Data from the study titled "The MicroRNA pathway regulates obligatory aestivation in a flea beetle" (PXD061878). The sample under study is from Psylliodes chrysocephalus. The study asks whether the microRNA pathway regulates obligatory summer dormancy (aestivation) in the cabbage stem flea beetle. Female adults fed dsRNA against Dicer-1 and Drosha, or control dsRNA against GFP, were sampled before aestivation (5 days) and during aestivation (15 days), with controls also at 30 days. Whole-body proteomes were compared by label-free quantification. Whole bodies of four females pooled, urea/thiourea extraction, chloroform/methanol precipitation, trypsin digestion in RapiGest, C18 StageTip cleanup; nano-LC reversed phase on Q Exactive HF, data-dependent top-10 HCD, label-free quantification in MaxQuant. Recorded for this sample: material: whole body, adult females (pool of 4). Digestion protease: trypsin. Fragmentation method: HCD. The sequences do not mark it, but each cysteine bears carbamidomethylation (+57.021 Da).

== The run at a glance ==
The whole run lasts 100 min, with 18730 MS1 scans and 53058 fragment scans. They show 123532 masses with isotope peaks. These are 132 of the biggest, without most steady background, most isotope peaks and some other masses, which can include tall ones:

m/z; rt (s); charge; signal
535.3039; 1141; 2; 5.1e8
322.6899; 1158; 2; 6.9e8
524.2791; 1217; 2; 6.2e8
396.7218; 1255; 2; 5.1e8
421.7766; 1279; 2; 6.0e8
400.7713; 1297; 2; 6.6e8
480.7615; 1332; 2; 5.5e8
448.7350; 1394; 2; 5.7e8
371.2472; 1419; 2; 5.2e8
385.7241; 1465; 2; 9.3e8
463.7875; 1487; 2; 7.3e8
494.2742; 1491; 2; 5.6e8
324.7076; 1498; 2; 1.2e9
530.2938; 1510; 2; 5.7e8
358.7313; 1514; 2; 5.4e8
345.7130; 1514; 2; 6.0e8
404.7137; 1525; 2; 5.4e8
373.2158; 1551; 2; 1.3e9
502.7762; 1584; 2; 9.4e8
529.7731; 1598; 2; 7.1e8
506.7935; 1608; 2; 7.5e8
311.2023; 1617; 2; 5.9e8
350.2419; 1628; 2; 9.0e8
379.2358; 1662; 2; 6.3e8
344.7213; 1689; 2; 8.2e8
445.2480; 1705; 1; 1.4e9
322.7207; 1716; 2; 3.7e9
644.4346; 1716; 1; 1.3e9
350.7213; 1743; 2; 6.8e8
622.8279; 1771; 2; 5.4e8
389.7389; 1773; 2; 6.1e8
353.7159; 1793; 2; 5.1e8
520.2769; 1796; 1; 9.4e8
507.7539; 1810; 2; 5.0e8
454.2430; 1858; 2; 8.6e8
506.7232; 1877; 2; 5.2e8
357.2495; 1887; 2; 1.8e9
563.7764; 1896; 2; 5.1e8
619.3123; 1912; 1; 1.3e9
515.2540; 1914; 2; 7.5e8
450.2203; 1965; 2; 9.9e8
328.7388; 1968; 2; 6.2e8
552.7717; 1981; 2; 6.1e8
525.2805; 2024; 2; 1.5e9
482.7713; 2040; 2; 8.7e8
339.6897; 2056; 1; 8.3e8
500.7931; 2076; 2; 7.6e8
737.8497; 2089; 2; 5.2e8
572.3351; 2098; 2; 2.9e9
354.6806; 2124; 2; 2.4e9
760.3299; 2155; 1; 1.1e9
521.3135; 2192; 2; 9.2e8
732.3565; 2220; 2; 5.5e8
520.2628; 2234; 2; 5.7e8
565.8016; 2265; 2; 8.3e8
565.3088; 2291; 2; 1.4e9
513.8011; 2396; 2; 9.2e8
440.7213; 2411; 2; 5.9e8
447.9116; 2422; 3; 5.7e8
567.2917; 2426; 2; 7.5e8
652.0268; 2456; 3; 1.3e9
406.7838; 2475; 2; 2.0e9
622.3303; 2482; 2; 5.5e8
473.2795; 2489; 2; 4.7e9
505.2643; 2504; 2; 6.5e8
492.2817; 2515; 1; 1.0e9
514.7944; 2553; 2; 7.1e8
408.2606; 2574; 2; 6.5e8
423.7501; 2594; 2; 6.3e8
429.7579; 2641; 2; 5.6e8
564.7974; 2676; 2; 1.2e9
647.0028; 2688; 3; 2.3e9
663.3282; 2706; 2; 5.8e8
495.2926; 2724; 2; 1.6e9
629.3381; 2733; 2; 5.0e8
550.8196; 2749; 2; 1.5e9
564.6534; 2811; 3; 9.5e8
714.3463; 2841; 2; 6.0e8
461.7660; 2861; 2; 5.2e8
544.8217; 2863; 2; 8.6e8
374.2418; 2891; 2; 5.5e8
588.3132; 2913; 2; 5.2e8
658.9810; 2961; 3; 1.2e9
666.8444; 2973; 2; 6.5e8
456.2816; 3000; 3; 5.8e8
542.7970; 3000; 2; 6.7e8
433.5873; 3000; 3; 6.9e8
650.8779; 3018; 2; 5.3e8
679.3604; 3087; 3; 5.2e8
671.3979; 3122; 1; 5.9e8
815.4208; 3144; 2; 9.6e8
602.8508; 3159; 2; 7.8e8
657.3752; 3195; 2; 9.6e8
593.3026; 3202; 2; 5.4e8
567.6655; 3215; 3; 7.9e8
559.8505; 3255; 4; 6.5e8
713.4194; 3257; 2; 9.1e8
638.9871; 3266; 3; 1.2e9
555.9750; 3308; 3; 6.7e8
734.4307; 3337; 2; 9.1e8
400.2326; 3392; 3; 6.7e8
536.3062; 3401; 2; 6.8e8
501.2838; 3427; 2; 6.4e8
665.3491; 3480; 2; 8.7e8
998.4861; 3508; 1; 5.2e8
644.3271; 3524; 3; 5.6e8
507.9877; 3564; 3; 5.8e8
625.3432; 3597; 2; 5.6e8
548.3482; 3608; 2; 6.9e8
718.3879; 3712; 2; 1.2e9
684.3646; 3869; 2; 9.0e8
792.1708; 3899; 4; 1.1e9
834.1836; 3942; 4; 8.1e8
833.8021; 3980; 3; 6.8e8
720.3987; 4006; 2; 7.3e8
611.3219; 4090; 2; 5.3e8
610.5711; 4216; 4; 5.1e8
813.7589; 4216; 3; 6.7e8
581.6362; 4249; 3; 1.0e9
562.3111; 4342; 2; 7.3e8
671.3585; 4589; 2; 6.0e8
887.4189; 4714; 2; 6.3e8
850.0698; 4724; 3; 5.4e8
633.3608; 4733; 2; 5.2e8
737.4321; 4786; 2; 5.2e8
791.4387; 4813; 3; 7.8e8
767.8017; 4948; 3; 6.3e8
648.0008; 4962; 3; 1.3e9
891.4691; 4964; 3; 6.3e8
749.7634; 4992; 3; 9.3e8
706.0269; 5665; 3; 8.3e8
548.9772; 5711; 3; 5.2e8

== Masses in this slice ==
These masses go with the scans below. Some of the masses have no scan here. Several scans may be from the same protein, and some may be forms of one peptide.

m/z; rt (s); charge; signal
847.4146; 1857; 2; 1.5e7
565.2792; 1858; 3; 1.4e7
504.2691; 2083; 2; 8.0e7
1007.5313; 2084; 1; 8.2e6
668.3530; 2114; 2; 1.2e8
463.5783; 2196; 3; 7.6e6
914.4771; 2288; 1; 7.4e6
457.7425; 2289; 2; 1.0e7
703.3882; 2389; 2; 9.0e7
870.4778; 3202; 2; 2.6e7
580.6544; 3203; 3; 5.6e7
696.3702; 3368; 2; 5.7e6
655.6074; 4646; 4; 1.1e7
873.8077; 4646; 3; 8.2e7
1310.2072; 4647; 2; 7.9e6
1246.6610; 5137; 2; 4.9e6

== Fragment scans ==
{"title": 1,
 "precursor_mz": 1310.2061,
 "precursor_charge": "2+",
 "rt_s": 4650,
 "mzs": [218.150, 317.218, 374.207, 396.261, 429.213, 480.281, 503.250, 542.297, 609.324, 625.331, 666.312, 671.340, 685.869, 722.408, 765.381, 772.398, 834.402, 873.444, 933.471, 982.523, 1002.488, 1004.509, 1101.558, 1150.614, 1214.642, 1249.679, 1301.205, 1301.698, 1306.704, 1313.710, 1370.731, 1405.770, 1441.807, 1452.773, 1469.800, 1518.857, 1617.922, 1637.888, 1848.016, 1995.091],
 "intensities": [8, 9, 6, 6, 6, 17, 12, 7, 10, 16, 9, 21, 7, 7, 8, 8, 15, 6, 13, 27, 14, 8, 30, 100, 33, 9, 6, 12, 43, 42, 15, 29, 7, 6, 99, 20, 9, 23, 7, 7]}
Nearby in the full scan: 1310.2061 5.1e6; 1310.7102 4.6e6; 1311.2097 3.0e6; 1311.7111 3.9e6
Possible sequences:
#1 KGPINDFTEVIVGVPAPYLEYVAK - 0.99
Source protein: Triosephosphate isomerase (PSYICH_LOCUS10982, A0A9P0GCX0)
Matched peaks:
* 218.150 = y2
* 317.218 = y3
* 374.207 = internal PYL
* 396.261 = b4
* 429.213 = internal PAPY
* 480.281 = y4
* 503.250 = internal PYLE
* 542.297 = internal PAPYL
* 609.324 = y5
* 625.331 = b6
* 666.312 = internal PYLEY
* 671.340 = internal PAPYLE
* 685.869 = b13++
* 722.408 = y6
* 765.381 = internal PYLEYV
* 772.398 = b7
* 873.444 = b8
* 982.523 = y8
* 1002.488 = b9
* 1101.558 = b10
* 1150.614 = y10
* 1214.642 = b11
* 1249.679 = y11
* 1301.205 = precursor-H2O++
* 1301.698 = precursor-NH3++
* 1306.704 = y12
* 1313.710 = b12
* 1370.731 = b13
* 1405.770 = y13
* 1441.807 = a14
* 1452.773 = b14-NH3
* 1469.800 = b14
* 1518.857 = y14
* 1617.922 = y15
* 1637.888 = b16
* 1848.016 = y17
* 1995.091 = y18

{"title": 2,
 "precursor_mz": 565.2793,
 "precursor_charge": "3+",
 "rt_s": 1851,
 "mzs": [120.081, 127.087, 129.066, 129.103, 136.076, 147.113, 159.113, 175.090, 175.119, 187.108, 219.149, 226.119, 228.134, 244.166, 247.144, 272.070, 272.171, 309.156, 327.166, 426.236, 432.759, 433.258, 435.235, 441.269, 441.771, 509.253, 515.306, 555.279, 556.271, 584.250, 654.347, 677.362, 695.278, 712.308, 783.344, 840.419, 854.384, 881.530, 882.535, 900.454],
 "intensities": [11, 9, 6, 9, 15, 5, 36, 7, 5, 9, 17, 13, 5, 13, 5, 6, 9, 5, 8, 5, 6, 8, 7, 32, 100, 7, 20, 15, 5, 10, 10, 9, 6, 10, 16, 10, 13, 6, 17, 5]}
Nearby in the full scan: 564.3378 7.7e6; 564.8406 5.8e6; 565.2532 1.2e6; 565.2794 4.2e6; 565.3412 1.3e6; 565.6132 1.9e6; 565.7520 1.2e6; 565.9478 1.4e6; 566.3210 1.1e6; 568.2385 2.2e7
Possible sequences:
#1 SVPQTVEVAAQNCYK - 0.90
Source protein: Triosephosphate isomerase (PSYICH_LOCUS10982, A0A9P0GCX0)
Matched peaks:
* 129.103 = y1-H2O
* 136.076 = Imm-Y
* 147.113 = y1
* 159.113 = a2
* 187.108 = b2
* 309.156 = internal PQT-H2O
* 327.166 = internal PQT
* 426.236 = internal VPQT
* 555.279 = internal PQTVE
* 584.250 = y4
* 654.347 = internal PQTVEV
* 695.278 = y5-NH3
* 712.308 = y5
* 783.344 = y6
* 854.384 = y7

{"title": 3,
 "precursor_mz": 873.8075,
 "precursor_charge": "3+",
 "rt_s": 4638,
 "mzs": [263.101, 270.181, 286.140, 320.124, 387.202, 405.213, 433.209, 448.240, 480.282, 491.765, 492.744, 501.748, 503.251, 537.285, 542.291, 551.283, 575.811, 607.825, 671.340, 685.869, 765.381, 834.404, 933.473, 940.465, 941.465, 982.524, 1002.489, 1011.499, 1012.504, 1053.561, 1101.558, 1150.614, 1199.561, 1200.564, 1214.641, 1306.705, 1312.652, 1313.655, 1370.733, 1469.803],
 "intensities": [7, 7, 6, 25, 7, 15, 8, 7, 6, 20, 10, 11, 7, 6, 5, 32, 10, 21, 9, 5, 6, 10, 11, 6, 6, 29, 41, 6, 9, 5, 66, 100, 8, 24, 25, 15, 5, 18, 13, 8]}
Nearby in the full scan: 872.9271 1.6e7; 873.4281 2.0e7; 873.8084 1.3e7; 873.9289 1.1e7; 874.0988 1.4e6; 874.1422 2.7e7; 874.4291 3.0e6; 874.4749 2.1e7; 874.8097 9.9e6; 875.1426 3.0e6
Same neutral mass as scan 1, at another charge and at about the same time. Recurring here: that scan's b11, b13, b13++, b14, y4, y8, y10 and y12.
Possible sequences:
#1 KGPINDFTEVIVGVPAPYLEYVAK - 0.90
Source protein: Triosephosphate isomerase (PSYICH_LOCUS10982, A0A9P0GCX0)
Matched peaks:
* 270.181 = internal IVG
* 480.282 = y4
* 491.765 = y8++
* 492.744 = b9-H2O++
* 501.748 = b9++
* 503.251 = internal PYLE
* 551.283 = b10++
* 575.811 = y10++
* 607.825 = b11++
* 671.340 = internal PAPYLE
* 685.869 = b13++
* 765.381 = internal PYLEYV
* 982.524 = y8
* 1002.489 = b9
* 1053.561 = y9
* 1101.558 = b10
* 1150.614 = y10
* 1214.641 = b11
* 1306.705 = y12
* 1370.733 = b13
* 1469.803 = b14
Probably mixed in: FDGILGMAYDTISVDK/2 at m/z 872.93, with b2 263.101, b3 320.124, b4 433.209, y4 448.240, y8 940.465, y9 1011.499, y11 1199.561, y12 1312.652

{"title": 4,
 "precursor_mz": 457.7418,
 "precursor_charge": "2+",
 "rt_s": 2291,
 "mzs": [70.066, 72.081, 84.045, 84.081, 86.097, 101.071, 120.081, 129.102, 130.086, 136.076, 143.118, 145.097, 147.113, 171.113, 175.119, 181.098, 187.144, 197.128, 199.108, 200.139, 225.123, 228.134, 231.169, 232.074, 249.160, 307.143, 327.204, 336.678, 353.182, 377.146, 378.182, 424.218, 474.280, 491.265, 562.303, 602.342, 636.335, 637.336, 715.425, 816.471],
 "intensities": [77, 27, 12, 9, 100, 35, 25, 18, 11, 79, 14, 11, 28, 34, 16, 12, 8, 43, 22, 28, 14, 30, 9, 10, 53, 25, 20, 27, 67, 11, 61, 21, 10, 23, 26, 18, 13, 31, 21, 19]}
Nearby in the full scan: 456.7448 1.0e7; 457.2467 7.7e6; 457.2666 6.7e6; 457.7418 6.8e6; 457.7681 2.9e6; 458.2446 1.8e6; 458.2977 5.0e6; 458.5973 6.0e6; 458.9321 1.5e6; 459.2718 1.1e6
Possible sequences:
#1 [Gln->pyro-Glu]-QIQAIACK - 0.99
Source protein: Triosephosphate isomerase (PSYICH_LOCUS10982, A0A9P0GCX0)
Matched peaks:
* 84.045 = a1
* 84.081 = Imm-K-NH3
* 86.097 = Imm-L/I
* 101.071 = Imm-Q
* 129.102 = y1-H2O
* 130.086 = y1-NH3
* 147.113 = y1
* 197.128 = a2
* 225.123 = b2
* 307.143 = y2
* 353.182 = b3
* 378.182 = y3
* 424.218 = b4
* 491.265 = y4
* 562.303 = y5

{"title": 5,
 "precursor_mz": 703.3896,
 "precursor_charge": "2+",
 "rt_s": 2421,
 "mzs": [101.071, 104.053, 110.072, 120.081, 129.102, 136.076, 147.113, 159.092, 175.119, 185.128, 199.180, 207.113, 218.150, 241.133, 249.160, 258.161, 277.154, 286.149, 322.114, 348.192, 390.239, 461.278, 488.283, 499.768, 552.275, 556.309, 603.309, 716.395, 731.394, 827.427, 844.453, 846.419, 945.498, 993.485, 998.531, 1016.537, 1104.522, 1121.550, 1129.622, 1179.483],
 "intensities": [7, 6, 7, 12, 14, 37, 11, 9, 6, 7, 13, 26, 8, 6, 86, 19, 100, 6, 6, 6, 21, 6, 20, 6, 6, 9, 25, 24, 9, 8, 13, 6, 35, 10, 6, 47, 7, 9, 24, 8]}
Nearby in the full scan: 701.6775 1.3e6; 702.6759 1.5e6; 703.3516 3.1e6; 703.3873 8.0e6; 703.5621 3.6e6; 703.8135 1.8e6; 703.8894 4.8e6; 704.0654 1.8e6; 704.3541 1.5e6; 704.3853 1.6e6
Possible sequences:
#1 LYIATQIDGNVAK - 0.99
Source protein: Triosephosphate isomerase (PSYICH_LOCUS10982, A0A9P0GCX0)
Matched peaks:
* 101.071 = Imm-Q
* 129.102 = y1-H2O
* 136.076 = Imm-Y
* 147.113 = y1
* 185.128 = internal IA
* 218.150 = y2
* 249.160 = a2
* 277.154 = b2
* 348.192 = internal YIA
* 390.239 = b3
* 461.278 = b4
* 488.283 = y5
* 499.768 = y10-H2O++
* 556.309 = y11-H2O++
* 603.309 = y6
* 716.395 = y7
* 827.427 = y8-NH3
* 844.453 = y8
* 945.498 = y9
* 998.531 = y10-H2O
* 1016.537 = y10
* 1129.622 = y11
Probably mixed in: WVQFDGPTTVEK/2 at m/z 703.85, with y7 731.394, y8 846.419, y9 993.485, y10 1121.550

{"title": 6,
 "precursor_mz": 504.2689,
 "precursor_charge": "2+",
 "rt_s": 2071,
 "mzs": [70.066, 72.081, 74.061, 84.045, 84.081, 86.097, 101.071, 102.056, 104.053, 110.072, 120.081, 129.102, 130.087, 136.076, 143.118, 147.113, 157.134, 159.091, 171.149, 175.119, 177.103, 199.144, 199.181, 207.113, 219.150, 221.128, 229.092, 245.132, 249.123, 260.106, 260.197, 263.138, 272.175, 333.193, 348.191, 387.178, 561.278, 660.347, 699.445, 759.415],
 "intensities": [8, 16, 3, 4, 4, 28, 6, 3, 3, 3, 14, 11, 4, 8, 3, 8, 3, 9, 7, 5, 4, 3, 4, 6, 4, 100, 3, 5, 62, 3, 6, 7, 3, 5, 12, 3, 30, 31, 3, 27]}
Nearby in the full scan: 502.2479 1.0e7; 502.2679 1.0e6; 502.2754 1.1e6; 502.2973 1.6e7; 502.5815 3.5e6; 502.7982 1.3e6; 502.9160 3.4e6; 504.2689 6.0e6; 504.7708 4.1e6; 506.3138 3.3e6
Possible sequences:
#1 TFVVGGNWK - 0.99
Source protein: Triosephosphate isomerase (PSYICH_LOCUS10982, A0A9P0GCX0)
Matched peaks:
* 72.081 = Imm-V
* 74.061 = a1
* 84.081 = Imm-K-NH3
* 120.081 = Imm-F
* 129.102 = y1-H2O
* 130.087 = y1-NH3
* 147.113 = y1
* 159.091 = Imm-W
* 171.149 = internal VV-CO
* 199.144 = internal VV
* 221.128 = a2
* 229.092 = internal GGN
* 249.123 = b2
* 333.193 = y2
* 348.191 = b3
* 561.278 = y5
* 660.347 = y6
* 759.415 = y7

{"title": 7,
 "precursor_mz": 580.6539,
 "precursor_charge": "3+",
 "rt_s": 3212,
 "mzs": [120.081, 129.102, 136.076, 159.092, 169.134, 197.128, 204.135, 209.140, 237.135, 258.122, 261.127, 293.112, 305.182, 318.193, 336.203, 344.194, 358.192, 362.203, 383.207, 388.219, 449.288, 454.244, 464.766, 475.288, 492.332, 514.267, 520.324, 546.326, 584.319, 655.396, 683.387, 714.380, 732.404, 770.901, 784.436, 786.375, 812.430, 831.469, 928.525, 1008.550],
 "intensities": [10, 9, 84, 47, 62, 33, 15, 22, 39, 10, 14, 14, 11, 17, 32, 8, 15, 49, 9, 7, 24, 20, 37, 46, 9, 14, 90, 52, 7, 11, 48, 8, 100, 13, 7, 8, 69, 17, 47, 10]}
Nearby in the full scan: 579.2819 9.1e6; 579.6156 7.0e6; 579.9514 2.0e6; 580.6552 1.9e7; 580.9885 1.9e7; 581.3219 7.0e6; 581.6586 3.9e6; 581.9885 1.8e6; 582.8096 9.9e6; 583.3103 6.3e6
Possible sequences:
#1 HVVIAYEPVWAIGTGK - 0.99
Source protein: Triosephosphate isomerase (PSYICH_LOCUS10982, A0A9P0GCX0)
Matched peaks:
* 129.102 = y1-H2O
* 136.076 = Imm-Y
* 159.092 = Imm-W
* 169.134 = internal PV-CO
* 197.128 = internal PV
* 204.135 = y2
* 209.140 = a2
* 237.135 = b2
* 258.122 = internal WA
* 293.112 = internal YE
* 305.182 = y3
* 318.193 = b3-H2O
* 336.203 = b3
* 344.194 = y4-H2O
* 358.192 = y7-NH3++
* 362.203 = y4
* 383.207 = internal PVW
* 449.288 = b4
* 454.244 = internal PVWA
* 464.766 = y9++
* 475.288 = y5
* 492.332 = a5
* 520.324 = b5
* 546.326 = y6
* 655.396 = a6
* 683.387 = b6
* 732.404 = y7
* 784.436 = a7
* 812.430 = b7
* 831.469 = y8
* 928.525 = y9
* 1008.550 = b9

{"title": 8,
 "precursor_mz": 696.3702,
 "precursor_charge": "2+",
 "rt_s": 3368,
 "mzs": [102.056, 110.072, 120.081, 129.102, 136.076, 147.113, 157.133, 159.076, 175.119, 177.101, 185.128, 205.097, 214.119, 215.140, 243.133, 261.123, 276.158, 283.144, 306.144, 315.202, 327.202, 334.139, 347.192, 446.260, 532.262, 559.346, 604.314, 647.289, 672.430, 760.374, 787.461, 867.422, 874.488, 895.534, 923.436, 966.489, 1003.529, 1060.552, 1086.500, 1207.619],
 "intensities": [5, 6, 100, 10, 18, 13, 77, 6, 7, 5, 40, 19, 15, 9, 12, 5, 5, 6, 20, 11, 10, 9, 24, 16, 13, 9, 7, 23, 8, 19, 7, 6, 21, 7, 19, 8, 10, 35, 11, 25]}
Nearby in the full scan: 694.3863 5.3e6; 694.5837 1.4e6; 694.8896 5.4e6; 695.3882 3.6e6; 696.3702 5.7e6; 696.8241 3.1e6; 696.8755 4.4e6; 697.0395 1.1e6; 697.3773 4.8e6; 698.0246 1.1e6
Possible sequences:
#1 AIFGESDLLVAEK - 0.90
Source protein: Triosephosphate isomerase (PSYICH_LOCUS10982, A0A9P0GCX0)
Matched peaks:
* 102.056 = Imm-E
* 120.081 = Imm-F
* 129.102 = y1-H2O
* 147.113 = y1
* 157.133 = a2
* 177.101 = internal FG-CO
* 185.128 = b2
* 205.097 = internal FG
* 276.158 = y2
* 334.139 = internal FGE
* 347.192 = y3
* 446.260 = y4
* 559.346 = y5
* 604.314 = y11++
* 672.430 = y6
* 787.461 = y7
* 874.488 = y8
* 1003.529 = y9
* 1060.552 = y10
* 1207.619 = y11

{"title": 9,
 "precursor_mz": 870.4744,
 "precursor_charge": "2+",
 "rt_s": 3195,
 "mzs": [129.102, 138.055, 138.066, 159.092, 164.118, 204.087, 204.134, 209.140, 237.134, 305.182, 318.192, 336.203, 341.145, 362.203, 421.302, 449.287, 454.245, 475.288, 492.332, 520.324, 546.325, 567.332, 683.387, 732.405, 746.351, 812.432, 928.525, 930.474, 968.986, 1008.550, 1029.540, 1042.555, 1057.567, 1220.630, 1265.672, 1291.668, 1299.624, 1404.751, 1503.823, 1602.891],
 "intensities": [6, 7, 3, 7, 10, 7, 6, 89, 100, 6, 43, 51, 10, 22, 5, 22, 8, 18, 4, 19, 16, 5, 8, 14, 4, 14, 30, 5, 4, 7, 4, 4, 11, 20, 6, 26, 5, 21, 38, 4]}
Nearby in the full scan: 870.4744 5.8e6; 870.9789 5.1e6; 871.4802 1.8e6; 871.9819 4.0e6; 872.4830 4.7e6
Same neutral mass as scan 7, at another charge and at about the same time. The peaks in common include that scan's b9, y2, y3, y4, y5, y6, y7 and y9.
Possible sequences:
#1 HVVIAYEPVWAIGTGK - 0.99
Source protein: Triosephosphate isomerase (PSYICH_LOCUS10982, A0A9P0GCX0)
Matched peaks:
* 129.102 = y1-H2O
* 159.092 = Imm-W
* 204.134 = y2
* 209.140 = a2
* 237.134 = b2
* 305.182 = y3
* 318.192 = b3-H2O
* 336.203 = b3
* 362.203 = y4
* 449.287 = b4
* 454.245 = internal PVWA
* 475.288 = y5
* 492.332 = a5
* 520.324 = b5
* 546.325 = y6
* 567.332 = internal PVWAI
* 683.387 = b6
* 732.405 = y7
* 812.432 = b7
* 928.525 = y9
* 1008.550 = b9
* 1057.567 = y10
* 1220.630 = y11
* 1265.672 = b11
* 1291.668 = y12
* 1404.751 = y13
* 1503.823 = y14
* 1602.891 = y15

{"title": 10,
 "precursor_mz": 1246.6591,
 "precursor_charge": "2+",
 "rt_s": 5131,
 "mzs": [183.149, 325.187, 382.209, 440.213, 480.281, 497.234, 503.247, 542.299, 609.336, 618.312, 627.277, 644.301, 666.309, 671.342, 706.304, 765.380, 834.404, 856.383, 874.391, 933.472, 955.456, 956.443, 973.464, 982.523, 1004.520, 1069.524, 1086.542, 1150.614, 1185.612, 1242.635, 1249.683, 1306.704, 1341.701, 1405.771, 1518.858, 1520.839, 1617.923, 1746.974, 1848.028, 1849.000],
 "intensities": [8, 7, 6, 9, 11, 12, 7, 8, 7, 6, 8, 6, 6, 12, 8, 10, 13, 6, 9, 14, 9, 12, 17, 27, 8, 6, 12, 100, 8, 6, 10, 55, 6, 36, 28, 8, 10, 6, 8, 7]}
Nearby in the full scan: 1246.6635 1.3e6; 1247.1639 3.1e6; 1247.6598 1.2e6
Possible sequences:
#1 GPINDFTEVIVGVPAPYLEYVAK as its M+1 isotope - 0.99
Source protein: Triosephosphate isomerase (PSYICH_LOCUS10982, A0A9P0GCX0)
Matched peaks:
* 325.187 = internal PIN
* 382.209 = b4
* 440.213 = internal PIND
* 480.281 = y4
* 497.234 = b5
* 503.247 = internal PYLE
* 542.299 = internal PAPYL
* 627.277 = b6-NH3
* 644.301 = b6
* 666.309 = internal PYLEY
* 671.342 = internal PAPYLE
* 765.380 = internal PYLEYV
* 856.383 = b8-H2O
* 874.391 = b8
* 955.456 = b9-H2O
* 956.443 = b9-NH3
* 973.464 = b9
* 982.523 = y8
* 1069.524 = b10-NH3
* 1086.542 = b10
* 1150.614 = y10
* 1185.612 = b11
* 1242.635 = b12
* 1249.683 = y11
* 1306.704 = y12
* 1341.701 = b13
* 1405.771 = y13
* 1518.858 = y14
* 1617.923 = y15
* 1746.974 = y16
* 1848.028 = y17

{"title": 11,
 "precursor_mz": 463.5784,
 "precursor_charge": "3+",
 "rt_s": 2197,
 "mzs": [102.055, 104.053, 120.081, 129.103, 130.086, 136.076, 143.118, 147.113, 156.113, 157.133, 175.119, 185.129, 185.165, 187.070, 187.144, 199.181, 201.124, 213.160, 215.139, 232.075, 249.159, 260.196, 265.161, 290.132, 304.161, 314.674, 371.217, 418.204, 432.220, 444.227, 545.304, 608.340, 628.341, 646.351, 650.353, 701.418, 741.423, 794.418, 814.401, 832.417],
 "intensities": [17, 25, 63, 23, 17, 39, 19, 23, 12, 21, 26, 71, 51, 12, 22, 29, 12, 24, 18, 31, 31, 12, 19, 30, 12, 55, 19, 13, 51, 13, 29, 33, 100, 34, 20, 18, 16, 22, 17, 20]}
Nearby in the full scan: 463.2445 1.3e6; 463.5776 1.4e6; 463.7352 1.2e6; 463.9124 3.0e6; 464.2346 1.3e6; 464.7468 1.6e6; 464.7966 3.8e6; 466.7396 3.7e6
Possible sequences:
#1 VIACIGETLQER - 0.99
Source protein: Triosephosphate isomerase (PSYICH_LOCUS10982, A0A9P0GCX0)
Matched peaks:
* 102.055 = Imm-E
* 175.119 = y1
* 185.165 = a2
* 213.160 = b2
* 304.161 = y2
* 314.674 = y5-H2O++
* 432.220 = y3
* 444.227 = b4
* 545.304 = y4
* 628.341 = y5-H2O
* 646.351 = y5
* 814.401 = y7-H2O
* 832.417 = y7

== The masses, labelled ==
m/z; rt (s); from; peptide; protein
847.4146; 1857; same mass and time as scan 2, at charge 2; SVPQTVEVAAQNCYK; Triosephosphate isomerase (A0A9P0GCX0)
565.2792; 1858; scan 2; SVPQTVEVAAQNCYK; Triosephosphate isomerase (A0A9P0GCX0)
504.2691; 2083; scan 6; TFVVGGNWK; Triosephosphate isomerase (A0A9P0GCX0)
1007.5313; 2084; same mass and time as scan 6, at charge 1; TFVVGGNWK; Triosephosphate isomerase (A0A9P0GCX0)
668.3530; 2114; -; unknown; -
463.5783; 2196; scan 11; VIACIGETLQER; Triosephosphate isomerase (A0A9P0GCX0)
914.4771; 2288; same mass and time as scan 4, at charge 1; [Gln->pyro-Glu]-QIQAIACK; Triosephosphate isomerase (A0A9P0GCX0)
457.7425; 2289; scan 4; [Gln->pyro-Glu]-QIQAIACK; Triosephosphate isomerase (A0A9P0GCX0)
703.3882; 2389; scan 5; LYIATQIDGNVAK; Triosephosphate isomerase (A0A9P0GCX0)
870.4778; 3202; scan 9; HVVIAYEPVWAIGTGK; Triosephosphate isomerase (A0A9P0GCX0)
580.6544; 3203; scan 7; HVVIAYEPVWAIGTGK; Triosephosphate isomerase (A0A9P0GCX0)
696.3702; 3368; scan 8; AIFGESDLLVAEK; Triosephosphate isomerase (A0A9P0GCX0)
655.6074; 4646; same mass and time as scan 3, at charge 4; KGPINDFTEVIVGVPAPYLEYVAK; Triosephosphate isomerase (A0A9P0GCX0)
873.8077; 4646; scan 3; KGPINDFTEVIVGVPAPYLEYVAK; Triosephosphate isomerase (A0A9P0GCX0)
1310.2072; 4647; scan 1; KGPINDFTEVIVGVPAPYLEYVAK; Triosephosphate isomerase (A0A9P0GCX0)
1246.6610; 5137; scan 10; GPINDFTEVIVGVPAPYLEYVAK as its M+1 isotope; Triosephosphate isomerase (A0A9P0GCX0)

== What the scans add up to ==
- Scans 1, 2, 3, 4, 5, 6, 7, 8, 9, 10 and 11: 9 peptides of Triosephosphate isomerase (PSYICH_LOCUS10982, A0A9P0GCX0). These scans cover residues 10-18, 35-73, 105-117, 128-139, 151-158, 164-179 and 195-207 of its 253 residues.